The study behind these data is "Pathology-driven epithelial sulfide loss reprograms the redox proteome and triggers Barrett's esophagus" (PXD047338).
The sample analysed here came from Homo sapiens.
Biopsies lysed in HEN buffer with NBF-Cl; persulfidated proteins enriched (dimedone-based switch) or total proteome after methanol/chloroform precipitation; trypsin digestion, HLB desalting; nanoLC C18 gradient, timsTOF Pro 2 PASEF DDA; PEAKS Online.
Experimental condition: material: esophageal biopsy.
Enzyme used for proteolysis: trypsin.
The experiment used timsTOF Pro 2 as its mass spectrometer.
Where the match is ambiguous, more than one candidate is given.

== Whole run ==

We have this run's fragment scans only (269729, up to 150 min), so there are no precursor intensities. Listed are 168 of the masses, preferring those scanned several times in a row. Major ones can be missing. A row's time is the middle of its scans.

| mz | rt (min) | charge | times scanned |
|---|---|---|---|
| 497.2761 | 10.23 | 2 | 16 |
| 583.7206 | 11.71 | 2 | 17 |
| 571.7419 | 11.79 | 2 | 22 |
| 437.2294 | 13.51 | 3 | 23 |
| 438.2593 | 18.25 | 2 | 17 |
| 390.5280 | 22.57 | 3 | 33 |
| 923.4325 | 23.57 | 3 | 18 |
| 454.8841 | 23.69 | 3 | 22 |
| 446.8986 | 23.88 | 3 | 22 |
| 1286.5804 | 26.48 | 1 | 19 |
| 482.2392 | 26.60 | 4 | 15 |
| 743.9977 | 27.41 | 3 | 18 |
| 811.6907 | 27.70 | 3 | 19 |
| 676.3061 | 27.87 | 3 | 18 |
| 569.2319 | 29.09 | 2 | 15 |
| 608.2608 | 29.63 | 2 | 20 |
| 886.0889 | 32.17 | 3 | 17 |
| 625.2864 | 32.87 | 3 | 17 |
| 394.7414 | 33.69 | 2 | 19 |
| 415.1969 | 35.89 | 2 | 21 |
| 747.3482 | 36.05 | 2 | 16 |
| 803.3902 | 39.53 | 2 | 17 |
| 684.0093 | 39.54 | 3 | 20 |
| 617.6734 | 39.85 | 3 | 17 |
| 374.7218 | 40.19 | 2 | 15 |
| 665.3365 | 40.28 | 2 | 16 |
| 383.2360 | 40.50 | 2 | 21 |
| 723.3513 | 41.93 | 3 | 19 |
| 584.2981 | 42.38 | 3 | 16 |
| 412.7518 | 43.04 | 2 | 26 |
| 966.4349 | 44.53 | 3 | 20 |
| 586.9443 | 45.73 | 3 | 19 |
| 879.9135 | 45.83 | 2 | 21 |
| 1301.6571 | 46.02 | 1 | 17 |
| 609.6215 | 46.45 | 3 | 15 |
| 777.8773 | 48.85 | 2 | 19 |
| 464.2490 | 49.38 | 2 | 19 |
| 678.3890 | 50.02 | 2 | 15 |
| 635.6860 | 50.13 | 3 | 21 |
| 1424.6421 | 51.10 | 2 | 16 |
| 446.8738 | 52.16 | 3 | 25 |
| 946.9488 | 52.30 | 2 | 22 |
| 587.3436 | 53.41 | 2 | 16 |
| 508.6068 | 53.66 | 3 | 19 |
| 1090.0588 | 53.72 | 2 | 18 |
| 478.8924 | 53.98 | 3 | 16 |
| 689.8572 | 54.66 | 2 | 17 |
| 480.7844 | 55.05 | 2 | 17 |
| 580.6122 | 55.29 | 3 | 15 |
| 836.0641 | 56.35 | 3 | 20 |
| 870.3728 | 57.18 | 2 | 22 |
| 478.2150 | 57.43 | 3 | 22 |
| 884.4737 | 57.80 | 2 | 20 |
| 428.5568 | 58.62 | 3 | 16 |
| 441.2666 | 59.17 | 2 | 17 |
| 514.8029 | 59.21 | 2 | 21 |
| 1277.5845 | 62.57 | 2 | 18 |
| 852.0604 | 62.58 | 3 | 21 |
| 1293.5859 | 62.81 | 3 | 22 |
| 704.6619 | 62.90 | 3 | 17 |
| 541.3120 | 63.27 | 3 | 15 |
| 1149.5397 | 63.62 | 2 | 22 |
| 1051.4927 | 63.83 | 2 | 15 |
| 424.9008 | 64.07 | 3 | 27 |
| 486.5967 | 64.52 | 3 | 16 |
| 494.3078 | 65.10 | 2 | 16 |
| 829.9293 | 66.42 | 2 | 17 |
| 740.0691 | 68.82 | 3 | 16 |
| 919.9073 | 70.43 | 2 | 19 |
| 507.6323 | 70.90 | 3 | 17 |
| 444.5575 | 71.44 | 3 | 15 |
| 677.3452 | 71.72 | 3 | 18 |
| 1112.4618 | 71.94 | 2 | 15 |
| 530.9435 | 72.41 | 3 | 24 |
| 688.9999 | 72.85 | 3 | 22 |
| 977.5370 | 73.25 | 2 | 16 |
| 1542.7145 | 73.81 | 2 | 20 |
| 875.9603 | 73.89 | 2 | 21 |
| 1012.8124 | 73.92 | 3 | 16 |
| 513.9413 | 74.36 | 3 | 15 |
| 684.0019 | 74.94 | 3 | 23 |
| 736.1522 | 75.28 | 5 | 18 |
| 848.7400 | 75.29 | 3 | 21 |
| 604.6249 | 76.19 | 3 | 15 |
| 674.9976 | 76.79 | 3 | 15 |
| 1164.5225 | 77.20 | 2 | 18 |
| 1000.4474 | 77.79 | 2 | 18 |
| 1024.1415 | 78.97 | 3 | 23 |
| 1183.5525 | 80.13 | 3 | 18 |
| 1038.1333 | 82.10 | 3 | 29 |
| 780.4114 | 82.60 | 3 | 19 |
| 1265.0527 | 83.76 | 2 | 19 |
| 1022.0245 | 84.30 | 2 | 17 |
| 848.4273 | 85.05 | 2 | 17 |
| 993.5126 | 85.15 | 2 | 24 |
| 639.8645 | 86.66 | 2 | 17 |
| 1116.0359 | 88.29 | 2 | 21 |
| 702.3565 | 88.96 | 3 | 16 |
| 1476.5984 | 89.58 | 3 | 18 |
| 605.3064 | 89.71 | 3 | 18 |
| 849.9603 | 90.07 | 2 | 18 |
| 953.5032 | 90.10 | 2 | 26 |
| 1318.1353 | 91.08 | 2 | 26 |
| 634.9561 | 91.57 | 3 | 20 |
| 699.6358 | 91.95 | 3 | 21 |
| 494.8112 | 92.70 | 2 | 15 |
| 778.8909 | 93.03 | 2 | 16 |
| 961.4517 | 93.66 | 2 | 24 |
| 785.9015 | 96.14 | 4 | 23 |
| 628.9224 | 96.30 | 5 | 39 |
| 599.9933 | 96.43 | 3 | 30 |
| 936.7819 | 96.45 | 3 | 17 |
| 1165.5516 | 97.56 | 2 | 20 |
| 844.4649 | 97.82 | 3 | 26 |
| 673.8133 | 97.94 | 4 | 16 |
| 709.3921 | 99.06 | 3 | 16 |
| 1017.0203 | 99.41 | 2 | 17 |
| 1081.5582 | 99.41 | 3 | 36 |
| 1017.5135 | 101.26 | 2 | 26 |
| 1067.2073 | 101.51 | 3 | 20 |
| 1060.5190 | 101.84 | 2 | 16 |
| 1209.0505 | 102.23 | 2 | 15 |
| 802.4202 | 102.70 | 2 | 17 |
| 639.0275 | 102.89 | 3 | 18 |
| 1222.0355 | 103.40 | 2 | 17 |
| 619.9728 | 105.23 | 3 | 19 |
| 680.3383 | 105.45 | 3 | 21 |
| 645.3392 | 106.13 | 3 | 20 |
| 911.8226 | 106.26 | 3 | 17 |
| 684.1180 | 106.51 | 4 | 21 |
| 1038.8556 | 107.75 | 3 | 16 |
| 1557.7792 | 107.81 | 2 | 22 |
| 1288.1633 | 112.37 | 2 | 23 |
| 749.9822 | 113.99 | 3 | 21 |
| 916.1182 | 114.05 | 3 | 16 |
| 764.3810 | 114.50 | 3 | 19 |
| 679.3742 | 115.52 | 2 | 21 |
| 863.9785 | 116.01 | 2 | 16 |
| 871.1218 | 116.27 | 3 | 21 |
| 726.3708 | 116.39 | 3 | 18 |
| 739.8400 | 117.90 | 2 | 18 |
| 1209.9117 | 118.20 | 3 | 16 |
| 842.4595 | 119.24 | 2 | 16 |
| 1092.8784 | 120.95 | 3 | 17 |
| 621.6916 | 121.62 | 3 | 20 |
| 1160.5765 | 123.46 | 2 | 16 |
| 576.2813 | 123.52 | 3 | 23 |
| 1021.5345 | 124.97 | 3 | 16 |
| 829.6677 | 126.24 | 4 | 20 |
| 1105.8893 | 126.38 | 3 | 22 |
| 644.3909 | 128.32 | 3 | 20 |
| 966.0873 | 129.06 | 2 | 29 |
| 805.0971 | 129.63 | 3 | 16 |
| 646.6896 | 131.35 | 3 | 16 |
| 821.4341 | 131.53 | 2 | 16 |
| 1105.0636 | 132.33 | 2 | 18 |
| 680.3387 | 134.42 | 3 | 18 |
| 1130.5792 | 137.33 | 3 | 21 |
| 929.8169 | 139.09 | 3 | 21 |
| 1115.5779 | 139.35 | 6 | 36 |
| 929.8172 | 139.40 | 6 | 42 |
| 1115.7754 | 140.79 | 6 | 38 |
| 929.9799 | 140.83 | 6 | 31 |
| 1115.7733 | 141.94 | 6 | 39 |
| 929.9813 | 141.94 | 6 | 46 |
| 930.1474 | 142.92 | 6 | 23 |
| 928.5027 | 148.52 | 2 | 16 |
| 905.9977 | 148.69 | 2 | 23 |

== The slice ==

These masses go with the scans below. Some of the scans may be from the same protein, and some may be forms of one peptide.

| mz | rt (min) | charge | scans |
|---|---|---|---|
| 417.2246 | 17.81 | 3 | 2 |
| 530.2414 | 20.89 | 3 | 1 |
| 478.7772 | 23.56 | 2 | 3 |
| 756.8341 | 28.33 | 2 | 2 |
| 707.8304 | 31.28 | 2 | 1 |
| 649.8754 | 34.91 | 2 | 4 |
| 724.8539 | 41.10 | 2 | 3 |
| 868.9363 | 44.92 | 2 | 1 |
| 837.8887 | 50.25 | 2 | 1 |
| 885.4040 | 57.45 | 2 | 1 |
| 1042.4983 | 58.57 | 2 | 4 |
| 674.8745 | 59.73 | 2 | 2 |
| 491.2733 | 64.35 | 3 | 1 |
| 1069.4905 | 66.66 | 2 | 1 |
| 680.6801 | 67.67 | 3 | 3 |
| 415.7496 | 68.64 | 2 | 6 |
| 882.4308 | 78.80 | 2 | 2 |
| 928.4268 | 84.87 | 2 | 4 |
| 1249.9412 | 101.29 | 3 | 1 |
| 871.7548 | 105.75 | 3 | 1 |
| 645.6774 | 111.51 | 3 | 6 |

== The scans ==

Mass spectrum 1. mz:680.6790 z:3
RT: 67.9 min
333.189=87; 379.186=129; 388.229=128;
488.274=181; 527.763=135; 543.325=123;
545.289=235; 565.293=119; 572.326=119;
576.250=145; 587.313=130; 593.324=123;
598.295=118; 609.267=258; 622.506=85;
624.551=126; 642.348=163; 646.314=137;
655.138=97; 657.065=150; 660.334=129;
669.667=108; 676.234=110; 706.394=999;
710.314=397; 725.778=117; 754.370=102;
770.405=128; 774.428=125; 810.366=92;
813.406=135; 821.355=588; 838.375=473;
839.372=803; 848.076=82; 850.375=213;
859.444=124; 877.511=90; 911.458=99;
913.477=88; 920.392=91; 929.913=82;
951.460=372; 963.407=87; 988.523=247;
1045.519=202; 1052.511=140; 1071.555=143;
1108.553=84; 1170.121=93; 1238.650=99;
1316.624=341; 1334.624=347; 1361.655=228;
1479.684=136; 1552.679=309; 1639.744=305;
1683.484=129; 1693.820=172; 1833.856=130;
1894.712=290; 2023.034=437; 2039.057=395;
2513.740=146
Marked peaks: 333.189 y2, 609.267 y4, 710.314 y5, 838.375 y6, 951.460 y7, 1052.511 y8, 1334.624 y11, 1693.820 y14, 911.458 y15^2+, 543.325 b5, 706.394 b6, 988.523 b9, 545.289 b10^2+, 646.314 y5-CH4SO, 821.355 y6-NH3, 1316.624 y11-H2O, 1479.684 y12-H2O, 1071.555 b10-H2O, 593.324 b11-NH3^2+
Candidates:
* FAKPVYPGQTLQTEM(ox)WK [0.99]
Source protein: Peroxisomal multifunctional enzyme type 2 (HSD17B4, P51659)

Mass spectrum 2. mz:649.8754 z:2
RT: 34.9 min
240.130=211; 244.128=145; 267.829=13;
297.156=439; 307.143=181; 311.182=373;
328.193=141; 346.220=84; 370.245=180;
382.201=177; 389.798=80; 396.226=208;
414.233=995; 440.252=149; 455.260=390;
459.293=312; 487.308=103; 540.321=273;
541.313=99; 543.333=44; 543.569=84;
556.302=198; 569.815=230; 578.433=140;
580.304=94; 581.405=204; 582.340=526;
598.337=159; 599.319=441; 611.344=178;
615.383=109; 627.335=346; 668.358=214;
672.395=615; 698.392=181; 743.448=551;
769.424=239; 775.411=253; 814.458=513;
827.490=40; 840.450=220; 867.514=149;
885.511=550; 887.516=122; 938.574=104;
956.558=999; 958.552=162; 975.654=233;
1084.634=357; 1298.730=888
Marked peaks: 459.293 y4, 672.395 y7, 743.448 y8, 885.511 y10, 956.558 y11, 1084.634 y12, 414.233 b4, 556.302 b6, 627.335 b7, 698.392 b8, 769.424 b9, 840.450 b10, 541.313 b12^2+, 328.193 y7-NH3^2+, 396.226 b4-H2O, 1298.730 parent, 244.128 internal DK
Candidates:
* VDKAAAAAAALQAK [0.99]
Source protein: Large ribosomal subunit protein uL4 (RPL4, P36578)

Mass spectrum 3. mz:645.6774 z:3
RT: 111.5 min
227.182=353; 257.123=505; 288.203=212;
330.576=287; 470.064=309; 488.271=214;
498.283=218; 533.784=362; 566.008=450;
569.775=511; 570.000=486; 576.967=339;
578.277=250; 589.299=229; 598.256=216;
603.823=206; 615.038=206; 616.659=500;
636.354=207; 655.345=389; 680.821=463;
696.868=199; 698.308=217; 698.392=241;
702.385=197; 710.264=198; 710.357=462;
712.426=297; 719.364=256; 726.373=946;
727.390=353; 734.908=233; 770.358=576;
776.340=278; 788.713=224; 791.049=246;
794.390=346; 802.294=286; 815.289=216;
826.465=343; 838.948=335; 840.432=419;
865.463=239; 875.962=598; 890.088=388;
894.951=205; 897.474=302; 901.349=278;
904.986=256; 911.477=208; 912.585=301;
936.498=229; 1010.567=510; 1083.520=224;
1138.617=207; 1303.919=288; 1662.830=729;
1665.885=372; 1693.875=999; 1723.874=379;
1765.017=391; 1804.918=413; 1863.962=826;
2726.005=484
Marked peaks: none made
Candidates: no reliable match

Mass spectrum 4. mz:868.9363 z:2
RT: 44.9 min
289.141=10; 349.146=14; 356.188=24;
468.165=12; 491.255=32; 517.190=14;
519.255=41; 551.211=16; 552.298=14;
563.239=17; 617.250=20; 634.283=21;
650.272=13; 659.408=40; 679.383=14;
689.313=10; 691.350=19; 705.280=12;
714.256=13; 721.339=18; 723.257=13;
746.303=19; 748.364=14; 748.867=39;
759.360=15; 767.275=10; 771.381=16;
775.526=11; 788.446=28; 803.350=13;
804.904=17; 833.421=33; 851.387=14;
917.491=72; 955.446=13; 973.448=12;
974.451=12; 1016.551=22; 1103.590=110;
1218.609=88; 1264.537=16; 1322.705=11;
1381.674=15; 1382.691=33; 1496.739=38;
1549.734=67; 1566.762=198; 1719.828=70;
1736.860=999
Marked peaks: 659.408 y6, 788.446 y7, 917.491 y8, 1016.551 y9, 1103.590 y10, 552.298 y10^2+, 1218.609 y11, 1381.674 y12, 691.350 y12^2+, 748.364 y13^2+, 1566.762 y14, 833.421 y15^2+, 356.188 b4, 519.255 b5, 634.283 b6, 1264.537 b12, 1549.734 y14-NH3, 617.250 b6-NH3, 803.350 b8-NH3, 1736.860 parent
Candidates:
* AVANYDSVEEGEKVVK [0.99]
Source protein: Peroxisomal multifunctional enzyme type 2 (HSD17B4, P51659)

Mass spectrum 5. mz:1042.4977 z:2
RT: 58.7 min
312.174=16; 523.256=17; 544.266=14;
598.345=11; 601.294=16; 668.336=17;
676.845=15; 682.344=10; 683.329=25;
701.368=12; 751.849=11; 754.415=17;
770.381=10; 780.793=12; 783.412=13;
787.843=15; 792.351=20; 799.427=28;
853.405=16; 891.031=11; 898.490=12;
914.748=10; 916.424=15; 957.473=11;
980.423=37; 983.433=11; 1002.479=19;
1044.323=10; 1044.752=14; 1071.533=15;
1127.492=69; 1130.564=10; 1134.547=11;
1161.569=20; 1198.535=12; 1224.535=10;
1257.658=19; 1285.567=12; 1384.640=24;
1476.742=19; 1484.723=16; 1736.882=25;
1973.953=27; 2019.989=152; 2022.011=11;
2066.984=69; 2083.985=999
Marked peaks: 312.174 y2, 792.351 y6, 980.423 y8, 1127.492 y9, 1198.535 y10, 1285.567 y11, 1384.640 y12, 544.266 b5, 601.294 b6, 799.427 b8, 916.424 y8-CH4SO, 682.344 b7-H2O, 683.329 b7-NH3, 2083.985 parent
Candidates:
* LSNTQGVVSAFSTM(ox)M(ox)SVHR [0.90]
Source protein: ATP synthase peripheral stalk subunit OSCP, mitochondrial (ATP5PO, P48047)

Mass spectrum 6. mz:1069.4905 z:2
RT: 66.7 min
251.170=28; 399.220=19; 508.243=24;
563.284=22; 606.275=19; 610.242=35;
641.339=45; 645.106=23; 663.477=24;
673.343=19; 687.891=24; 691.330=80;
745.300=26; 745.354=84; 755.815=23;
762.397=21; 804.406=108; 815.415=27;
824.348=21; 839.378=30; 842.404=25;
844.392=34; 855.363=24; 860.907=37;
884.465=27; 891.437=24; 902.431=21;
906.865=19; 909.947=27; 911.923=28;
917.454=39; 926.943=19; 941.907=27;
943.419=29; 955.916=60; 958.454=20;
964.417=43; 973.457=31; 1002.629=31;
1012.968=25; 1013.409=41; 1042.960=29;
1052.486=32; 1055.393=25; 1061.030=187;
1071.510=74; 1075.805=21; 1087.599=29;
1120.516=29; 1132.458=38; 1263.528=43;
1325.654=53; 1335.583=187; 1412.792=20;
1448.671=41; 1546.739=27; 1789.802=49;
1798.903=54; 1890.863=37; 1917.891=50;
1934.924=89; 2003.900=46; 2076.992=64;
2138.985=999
Marked peaks: none made
Candidates: unassigned

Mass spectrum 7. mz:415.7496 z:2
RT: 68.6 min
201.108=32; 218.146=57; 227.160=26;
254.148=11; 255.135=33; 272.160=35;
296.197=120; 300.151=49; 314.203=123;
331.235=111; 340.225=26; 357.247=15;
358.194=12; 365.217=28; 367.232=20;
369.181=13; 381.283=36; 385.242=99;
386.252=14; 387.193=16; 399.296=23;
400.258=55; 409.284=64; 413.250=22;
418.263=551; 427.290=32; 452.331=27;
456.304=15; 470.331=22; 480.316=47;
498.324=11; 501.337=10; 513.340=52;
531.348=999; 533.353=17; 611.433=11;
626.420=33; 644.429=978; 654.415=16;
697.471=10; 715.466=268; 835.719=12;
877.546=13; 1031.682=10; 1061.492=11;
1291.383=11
Marked peaks: 331.235 y3, 531.348 y5, 644.429 y6, 715.466 y7, 300.151 b3, 387.193 b4, 314.203 y3-NH3, 427.290 y4-NH3, 513.340 y5-H2O, 626.420 y6-H2O, 697.471 y7-H2O, 369.181 b4-H2O, 272.160 a3, 385.242 internal AISL
Candidates:
* DAISLAIK [0.99]
Source protein: Amyloid-beta A4 precursor protein-binding family A member 1 (APBA1, Q02410)

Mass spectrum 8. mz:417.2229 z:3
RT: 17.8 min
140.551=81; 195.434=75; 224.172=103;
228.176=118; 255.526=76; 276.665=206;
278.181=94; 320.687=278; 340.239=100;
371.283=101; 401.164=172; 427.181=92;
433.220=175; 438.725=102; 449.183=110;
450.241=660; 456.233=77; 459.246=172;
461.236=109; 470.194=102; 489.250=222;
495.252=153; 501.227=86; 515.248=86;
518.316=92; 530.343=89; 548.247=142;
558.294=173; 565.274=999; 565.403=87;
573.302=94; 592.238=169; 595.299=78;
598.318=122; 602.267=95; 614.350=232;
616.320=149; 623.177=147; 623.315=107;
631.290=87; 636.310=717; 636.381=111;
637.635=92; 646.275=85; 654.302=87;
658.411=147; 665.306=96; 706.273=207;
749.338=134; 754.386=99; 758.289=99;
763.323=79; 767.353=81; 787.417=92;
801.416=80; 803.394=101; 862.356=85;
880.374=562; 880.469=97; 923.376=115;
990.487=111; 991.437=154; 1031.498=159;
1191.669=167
Marked peaks: 450.241 y3, 565.274 y4, 636.310 y5, 880.374 y7, 614.350 b5, 433.220 y3-NH3, 548.247 y4-NH3, 862.356 y7-H2O, 991.437 y8-NH3, 224.172 b2-H2O
Candidates:
* KLKDEADFQR [0.90]
Source protein: USP6 N-terminal-like protein (USP6NL, Q92738)

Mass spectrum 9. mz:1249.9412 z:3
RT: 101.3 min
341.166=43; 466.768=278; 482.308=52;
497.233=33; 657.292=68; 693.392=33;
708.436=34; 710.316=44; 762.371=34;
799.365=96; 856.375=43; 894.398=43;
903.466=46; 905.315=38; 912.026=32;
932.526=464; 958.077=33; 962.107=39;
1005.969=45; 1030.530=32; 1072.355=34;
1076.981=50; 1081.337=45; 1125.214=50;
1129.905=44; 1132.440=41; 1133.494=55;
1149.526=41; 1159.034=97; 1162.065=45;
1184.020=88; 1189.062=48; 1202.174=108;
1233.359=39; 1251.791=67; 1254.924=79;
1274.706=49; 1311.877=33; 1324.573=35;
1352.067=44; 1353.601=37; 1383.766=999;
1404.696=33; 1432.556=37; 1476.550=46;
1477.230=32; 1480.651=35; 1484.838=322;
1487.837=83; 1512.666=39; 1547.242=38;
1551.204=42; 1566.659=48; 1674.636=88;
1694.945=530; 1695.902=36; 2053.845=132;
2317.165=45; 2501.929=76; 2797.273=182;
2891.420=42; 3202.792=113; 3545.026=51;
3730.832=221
Marked peaks: 482.308 y4, 932.526 y9, 466.768 y9^2+, 1383.766 y14, 1484.838 y15, 1694.945 y17, 912.026 y18^2+, 657.292 b6, 799.365 b8, 856.375 b9, 2053.845 b20, 710.316 b7-H2O
Candidates:
* GSYSYVAAGSSGNDYDLM(ox)AQPITPGPSIPGAPQPIPR [0.90]
Source protein: Lysine-specific histone demethylase 1A (KDM1A, O60341)

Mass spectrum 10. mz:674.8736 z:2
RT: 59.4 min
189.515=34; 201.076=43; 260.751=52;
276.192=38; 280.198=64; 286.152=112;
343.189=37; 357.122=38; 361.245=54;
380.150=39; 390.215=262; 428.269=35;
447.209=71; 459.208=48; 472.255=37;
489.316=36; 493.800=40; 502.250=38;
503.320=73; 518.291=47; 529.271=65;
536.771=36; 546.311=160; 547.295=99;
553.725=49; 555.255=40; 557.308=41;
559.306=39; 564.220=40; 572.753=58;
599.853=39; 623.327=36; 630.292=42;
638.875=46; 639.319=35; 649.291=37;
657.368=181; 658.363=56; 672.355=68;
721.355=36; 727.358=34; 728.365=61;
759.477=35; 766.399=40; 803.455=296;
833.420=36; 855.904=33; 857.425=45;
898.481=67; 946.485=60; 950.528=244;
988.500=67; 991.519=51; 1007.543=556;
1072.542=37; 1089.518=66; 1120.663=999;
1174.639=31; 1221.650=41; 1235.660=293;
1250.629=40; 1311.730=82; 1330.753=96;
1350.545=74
Marked peaks: 361.245 y3, 546.311 y5, 803.455 y7, 950.528 y8, 1007.543 y9, 1235.660 y11, 988.500 b9, 657.368 b6-NH3, 1072.542 b10-NH3, 536.771 b10-NH3^2+
Candidates:
* LDLGFKEGQTIK [0.90]
Source protein: Adaptin ear-binding coat-associated protein 2 (NECAP2, Q9NVZ3) (or a close relative)

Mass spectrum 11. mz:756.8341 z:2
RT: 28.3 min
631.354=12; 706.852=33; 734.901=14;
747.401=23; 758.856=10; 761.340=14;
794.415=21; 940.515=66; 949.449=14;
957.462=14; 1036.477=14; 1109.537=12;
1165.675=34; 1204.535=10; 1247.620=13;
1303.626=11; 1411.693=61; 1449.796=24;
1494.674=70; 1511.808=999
Marked peaks: 949.449 y9, 1036.477 y10, 1204.535 y12-NH3
Candidates:
* QYQGSGGVAM(ox)DVER [0.60]
* other [0.40]
Source protein: Transmembrane protein 222 (TMEM222, Q9H0R3), if the peptide is right

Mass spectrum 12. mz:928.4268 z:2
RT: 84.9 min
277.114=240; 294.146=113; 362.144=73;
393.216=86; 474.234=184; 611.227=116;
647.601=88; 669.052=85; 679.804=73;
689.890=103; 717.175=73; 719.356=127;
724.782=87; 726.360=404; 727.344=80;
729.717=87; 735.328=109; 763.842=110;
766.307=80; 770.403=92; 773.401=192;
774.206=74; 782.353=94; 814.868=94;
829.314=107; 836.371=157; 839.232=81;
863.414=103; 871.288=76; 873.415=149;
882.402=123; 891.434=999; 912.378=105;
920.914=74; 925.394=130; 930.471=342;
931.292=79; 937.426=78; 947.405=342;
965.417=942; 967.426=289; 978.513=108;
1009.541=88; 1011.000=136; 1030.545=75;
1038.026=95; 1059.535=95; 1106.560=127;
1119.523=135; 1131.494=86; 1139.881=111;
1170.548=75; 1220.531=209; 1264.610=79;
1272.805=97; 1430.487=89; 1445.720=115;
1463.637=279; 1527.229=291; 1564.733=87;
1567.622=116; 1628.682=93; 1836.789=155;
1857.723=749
Marked peaks: 294.146 y2, 393.216 y3, 891.434 y8, 965.417 b10, 1220.531 b13, 1463.637 b15, 277.114 y2-NH3, 719.356 y6-H2O, 873.415 y8-H2O, 947.405 b10-H2O, 937.426 a10
Candidates:
* STGSTSSQTQPGTGWVQF [0.60]
* other [0.40]
Source protein: Adaptin ear-binding coat-associated protein 2 (NECAP2, Q9NVZ3), if the peptide is right

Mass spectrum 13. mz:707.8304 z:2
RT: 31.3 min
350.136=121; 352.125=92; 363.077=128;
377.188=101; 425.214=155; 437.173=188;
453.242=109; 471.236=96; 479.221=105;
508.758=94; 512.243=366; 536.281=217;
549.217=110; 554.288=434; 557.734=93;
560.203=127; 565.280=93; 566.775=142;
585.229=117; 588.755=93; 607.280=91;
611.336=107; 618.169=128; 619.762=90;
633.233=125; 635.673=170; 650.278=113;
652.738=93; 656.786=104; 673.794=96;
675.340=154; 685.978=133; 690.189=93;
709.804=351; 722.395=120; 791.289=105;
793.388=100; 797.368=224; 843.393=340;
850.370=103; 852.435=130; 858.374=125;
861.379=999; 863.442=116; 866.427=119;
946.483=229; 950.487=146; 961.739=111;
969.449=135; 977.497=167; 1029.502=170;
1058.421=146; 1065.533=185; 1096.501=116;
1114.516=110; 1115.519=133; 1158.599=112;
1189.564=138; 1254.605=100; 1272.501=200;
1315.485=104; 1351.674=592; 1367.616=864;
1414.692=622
Marked peaks: 350.136 y3, 437.173 y4, 861.379 y8, 1114.516 y11, 554.288 b6, 722.395 b8, 1065.533 b11, 1096.501 y11-H2O, 536.281 b6-H2O, 425.214 internal PAQQ, 512.243 internal PAQQS, 1115.519 y11 isotope
Candidates:
* QATPGVPAQQSPSM(ox) [0.90]
Source protein: Lysine-specific histone demethylase 1A (KDM1A, O60341)

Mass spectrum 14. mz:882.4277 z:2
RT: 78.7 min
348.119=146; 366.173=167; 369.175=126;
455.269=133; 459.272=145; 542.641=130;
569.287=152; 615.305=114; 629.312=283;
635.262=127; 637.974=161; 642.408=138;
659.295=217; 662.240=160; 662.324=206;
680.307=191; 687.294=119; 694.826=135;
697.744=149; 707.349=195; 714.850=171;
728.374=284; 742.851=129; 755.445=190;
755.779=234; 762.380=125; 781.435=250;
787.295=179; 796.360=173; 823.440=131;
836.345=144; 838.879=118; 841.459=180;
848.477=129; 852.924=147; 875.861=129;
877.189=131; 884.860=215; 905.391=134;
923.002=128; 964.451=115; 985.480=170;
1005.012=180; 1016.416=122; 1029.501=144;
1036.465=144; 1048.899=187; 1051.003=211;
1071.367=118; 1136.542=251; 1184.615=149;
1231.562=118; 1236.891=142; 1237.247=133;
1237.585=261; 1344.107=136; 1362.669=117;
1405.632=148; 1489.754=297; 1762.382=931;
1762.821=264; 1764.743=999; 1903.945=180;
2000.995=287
Marked peaks: 836.345 y7, 1036.465 y9, 629.312 b6, 728.374 b7, 841.459 b8, 1405.632 b13, 1184.615 y11-CH4SO, 1231.562 y11-NH3, 369.175 b4-H2O, 823.440 b8-H2O
Candidates:
* SGLEELVLSEM(ox)NSPSR [0.90]
Source protein: GRIP1-associated protein 1 (GRIPAP1, Q4V328)

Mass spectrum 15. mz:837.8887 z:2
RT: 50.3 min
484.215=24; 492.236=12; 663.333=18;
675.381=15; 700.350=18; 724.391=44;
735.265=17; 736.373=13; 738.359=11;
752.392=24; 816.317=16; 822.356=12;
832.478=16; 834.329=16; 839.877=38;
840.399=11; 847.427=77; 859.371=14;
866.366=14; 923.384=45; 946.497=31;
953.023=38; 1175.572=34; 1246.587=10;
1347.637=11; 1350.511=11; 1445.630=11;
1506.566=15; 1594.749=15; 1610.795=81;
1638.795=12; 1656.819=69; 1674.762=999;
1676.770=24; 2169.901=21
Marked peaks: 866.366 y8, 923.384 y9, 1445.630 y13, 492.236 b4, 752.392 b6
Candidates:
* KTDFFIGGEEGM(ox)AEK [0.90]
Source protein: Nuclear migration protein nudC (NUDC, Q9Y266)

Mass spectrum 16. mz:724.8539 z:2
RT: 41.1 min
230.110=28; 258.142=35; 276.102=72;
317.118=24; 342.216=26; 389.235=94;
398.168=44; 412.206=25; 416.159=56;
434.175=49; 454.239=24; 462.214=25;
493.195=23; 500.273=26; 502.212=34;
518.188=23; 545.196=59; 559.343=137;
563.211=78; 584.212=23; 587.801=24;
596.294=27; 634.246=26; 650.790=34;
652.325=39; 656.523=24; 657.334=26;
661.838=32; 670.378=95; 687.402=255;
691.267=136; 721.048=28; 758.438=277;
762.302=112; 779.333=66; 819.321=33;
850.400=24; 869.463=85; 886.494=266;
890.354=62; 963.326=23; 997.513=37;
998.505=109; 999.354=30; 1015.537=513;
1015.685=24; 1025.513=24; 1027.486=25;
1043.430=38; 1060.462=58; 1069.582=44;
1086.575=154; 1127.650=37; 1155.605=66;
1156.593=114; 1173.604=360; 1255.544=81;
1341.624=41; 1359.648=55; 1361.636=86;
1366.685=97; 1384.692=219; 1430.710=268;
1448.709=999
Marked peaks: 389.235 y3, 559.343 y5, 687.402 y6, 758.438 y7, 886.494 y8, 1015.537 y9, 1086.575 y10, 1173.604 y11, 276.102 b3, 563.211 b6, 691.267 b7, 762.302 b8, 890.354 b9, 1060.462 b11, 258.142 y2-H2O, 670.378 y6-NH3, 869.463 y8-NH3, 998.505 y9-NH3, 1155.605 y11-H2O, 1359.648 y13-H2O, 416.159 b5-H2O, 545.196 b6-H2O, 1043.430 b11-NH3
Candidates:
* AGM(ox)SAEQAQGLLEK [0.99]
Source protein: Glutathione S-transferase kappa 1 (GSTK1, Q9Y2Q3)

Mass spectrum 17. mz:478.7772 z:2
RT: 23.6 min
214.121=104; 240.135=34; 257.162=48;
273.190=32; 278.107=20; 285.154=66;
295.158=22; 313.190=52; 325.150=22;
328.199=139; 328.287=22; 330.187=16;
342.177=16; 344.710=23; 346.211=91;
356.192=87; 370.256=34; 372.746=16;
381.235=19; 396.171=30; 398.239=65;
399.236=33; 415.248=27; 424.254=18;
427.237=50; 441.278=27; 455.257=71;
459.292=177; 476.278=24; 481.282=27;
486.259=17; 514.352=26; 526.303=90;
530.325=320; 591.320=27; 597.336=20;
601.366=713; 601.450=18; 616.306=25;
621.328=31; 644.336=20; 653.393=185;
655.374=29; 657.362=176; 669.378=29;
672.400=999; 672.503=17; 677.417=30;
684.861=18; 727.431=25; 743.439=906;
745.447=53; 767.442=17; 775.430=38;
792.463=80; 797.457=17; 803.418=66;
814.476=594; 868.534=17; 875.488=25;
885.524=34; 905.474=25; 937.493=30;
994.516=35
Against scan 2, the neutral mass is about 342.20 Da lighter. Shared peaks include that scan's y4, y7, y8 and y10. Shifted by that mass: scan 2's b8 to 356.192 (b5 here), b9 to 427.237 (b6 here).
Marked peaks: 346.211 y3, 459.292 y4, 530.325 y5, 601.366 y6, 672.400 y7, 743.439 y8, 814.476 y9, 885.524 y10, 214.121 b3, 285.154 b4, 356.192 b5, 427.237 b6, 328.199 y3-H2O, 441.278 y4-H2O, 655.374 y7-NH3, 797.457 y9-NH3, 399.236 y9-NH3^2+, 257.162 a4
Candidates:
* AAAAAAALQAK [0.99]
Source protein: Large ribosomal subunit protein uL4 (RPL4, P36578)

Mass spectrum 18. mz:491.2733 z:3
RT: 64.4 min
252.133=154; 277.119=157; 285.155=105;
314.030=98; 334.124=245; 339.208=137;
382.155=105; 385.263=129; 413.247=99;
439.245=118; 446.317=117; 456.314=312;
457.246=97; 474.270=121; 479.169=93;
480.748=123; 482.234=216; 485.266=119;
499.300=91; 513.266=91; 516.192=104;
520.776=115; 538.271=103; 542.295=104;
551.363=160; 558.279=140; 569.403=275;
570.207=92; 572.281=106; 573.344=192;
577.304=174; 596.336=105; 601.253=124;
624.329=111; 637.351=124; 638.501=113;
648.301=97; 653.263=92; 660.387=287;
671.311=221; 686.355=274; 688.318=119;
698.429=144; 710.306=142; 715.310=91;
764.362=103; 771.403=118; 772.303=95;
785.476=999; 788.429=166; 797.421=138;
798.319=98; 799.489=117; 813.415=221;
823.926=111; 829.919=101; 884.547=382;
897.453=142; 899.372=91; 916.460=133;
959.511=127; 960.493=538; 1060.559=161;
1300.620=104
Marked peaks: 813.415 y6, 960.493 y7, 480.748 y7^2+, 413.247 b4, 788.429 b7, 771.403 b7-NH3, 485.266 parent-H2O^3+
Candidates:
* KVNAVFEWHITK [0.90]
Source protein: Peroxisomal multifunctional enzyme type 2 (HSD17B4, P51659)

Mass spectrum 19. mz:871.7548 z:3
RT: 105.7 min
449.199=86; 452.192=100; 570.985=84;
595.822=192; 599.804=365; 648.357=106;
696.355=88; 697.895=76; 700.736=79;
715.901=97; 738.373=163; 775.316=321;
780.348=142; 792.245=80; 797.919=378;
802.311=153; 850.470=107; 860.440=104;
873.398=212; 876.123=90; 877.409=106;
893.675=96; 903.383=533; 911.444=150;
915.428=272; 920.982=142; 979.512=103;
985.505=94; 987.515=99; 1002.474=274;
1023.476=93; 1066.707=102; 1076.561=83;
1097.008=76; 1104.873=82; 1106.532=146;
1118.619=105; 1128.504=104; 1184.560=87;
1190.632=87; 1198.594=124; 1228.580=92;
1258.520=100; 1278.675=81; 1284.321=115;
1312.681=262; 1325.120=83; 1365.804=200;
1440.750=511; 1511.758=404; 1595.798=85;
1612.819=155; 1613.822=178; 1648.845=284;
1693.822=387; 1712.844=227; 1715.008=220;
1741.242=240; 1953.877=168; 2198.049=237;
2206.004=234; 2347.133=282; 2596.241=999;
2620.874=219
Marked peaks: 780.348 y6, 1190.632 b10, 595.822 b10^2+, 1097.008 b19-H2O^2+
Candidates:
* LHEDELLQLVTQADVETEM(ox)QQK [0.60]
* other [0.40]
Source protein: Golgin subfamily B member 1 (GOLGB1, Q14789), if the peptide is right

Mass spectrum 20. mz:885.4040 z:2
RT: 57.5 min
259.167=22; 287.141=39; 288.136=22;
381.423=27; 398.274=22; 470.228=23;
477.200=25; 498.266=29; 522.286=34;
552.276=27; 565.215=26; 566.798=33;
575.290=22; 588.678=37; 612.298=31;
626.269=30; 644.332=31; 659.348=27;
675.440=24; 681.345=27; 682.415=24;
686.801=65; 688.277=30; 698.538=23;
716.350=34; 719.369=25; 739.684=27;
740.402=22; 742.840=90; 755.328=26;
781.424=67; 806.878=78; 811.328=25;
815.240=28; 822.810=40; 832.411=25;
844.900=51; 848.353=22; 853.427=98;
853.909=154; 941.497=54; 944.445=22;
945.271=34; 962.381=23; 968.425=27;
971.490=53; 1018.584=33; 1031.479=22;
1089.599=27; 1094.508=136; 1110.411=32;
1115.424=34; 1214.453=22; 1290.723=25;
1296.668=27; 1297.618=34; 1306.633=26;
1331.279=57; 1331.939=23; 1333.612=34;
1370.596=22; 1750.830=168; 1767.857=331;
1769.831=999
Marked peaks: 522.286 y4, 659.348 y5, 1094.508 y9, 612.298 y10^2+, 1370.596 y11
Candidates:
* SAQIM(ox)ESQYGHLFDK [0.90]
Source protein: MAGUK p55 subfamily member 7 (MPP7, Q5T2T1)

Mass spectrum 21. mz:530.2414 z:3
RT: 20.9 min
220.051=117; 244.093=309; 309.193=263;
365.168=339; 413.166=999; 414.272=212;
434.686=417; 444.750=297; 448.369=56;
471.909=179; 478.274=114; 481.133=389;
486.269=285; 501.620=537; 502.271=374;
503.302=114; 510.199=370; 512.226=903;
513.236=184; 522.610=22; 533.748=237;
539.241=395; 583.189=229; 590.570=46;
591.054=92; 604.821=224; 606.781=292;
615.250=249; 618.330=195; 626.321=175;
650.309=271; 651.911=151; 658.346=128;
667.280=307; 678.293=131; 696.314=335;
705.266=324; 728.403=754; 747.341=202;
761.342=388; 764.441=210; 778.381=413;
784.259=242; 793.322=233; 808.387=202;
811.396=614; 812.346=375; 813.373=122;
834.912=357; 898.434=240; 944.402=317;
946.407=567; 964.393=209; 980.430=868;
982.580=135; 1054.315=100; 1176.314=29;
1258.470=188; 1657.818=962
Marked peaks: 478.274 y4, 650.309 y6, 778.381 y7, 980.430 y9, 539.241 y10^2+, 413.166 b4, 512.226 b5, 696.314 b7, 1258.470 b12, 414.272 y4-CH4SO, 761.342 y7-NH3, 678.293 b7-H2O, 747.341 b8-CH4SO, 793.322 b8-H2O
Candidates:
* AGHM(ox)VPSDQGDM(ox)ALK [0.99]
Source protein: Retinoid-inducible serine carboxypeptidase (SCPEP1, Q9HB40)

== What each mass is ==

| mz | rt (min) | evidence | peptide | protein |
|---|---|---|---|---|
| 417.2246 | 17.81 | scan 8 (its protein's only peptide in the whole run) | KLKDEADFQR | USP6NL (rests on one peptide) |
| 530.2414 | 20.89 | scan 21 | AGHM(ox)VPSDQGDM(ox)ALK | SCPEP1 |
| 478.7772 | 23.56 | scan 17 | AAAAAAALQAK | RPL4 |
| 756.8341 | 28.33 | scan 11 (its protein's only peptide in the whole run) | QYQGSGGVAM(ox)DVER (uncertain) | TMEM222, if the peptide is right (rests on one peptide) |
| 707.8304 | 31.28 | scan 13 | QATPGVPAQQSPSM(ox) | KDM1A |
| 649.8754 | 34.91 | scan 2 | VDKAAAAAAALQAK | RPL4 |
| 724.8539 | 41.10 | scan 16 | AGM(ox)SAEQAQGLLEK | GSTK1 |
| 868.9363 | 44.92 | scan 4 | AVANYDSVEEGEKVVK | HSD17B4 |
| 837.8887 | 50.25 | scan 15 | KTDFFIGGEEGM(ox)AEK | NUDC |
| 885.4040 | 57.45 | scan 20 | SAQIM(ox)ESQYGHLFDK | MPP7 |
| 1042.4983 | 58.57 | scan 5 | LSNTQGVVSAFSTM(ox)M(ox)SVHR | ATP5PO |
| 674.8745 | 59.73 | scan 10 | LDLGFKEGQTIK | NECAP2 (or a close relative) |
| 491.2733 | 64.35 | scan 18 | KVNAVFEWHITK | HSD17B4 |
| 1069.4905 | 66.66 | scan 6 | no label | - |
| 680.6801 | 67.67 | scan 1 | FAKPVYPGQTLQTEM(ox)WK | HSD17B4 |
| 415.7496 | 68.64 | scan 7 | DAISLAIK | APBA1 |
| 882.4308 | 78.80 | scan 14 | SGLEELVLSEM(ox)NSPSR | GRIPAP1 |
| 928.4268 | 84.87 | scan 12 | STGSTSSQTQPGTGWVQF (uncertain) | NECAP2, if the peptide is right |
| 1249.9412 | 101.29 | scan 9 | GSYSYVAAGSSGNDYDLM(ox)AQPITPGPSIPGAPQPIPR | KDM1A |
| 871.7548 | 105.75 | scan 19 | LHEDELLQLVTQADVETEM(ox)QQK (uncertain) | GOLGB1, if the peptide is right |
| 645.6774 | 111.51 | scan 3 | no label | - |

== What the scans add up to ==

- Scans 1, 4 and 18: 3 peptides of Peroxisomal multifunctional enzyme type 2 (HSD17B4, P51659). These scans cover residues 69-84, 563-579 and 645-656 of its 736 residues.
- Scans 2 and 17: 2 peptides of Large ribosomal subunit protein uL4 (RPL4, P36578). These scans cover residues 351-364 of its 427 residues.
- Scans 9 and 13: 2 peptides of Lysine-specific histone demethylase 1A (KDM1A, O60341). These scans cover residues 759-795 and 839-852 of its 852 residues.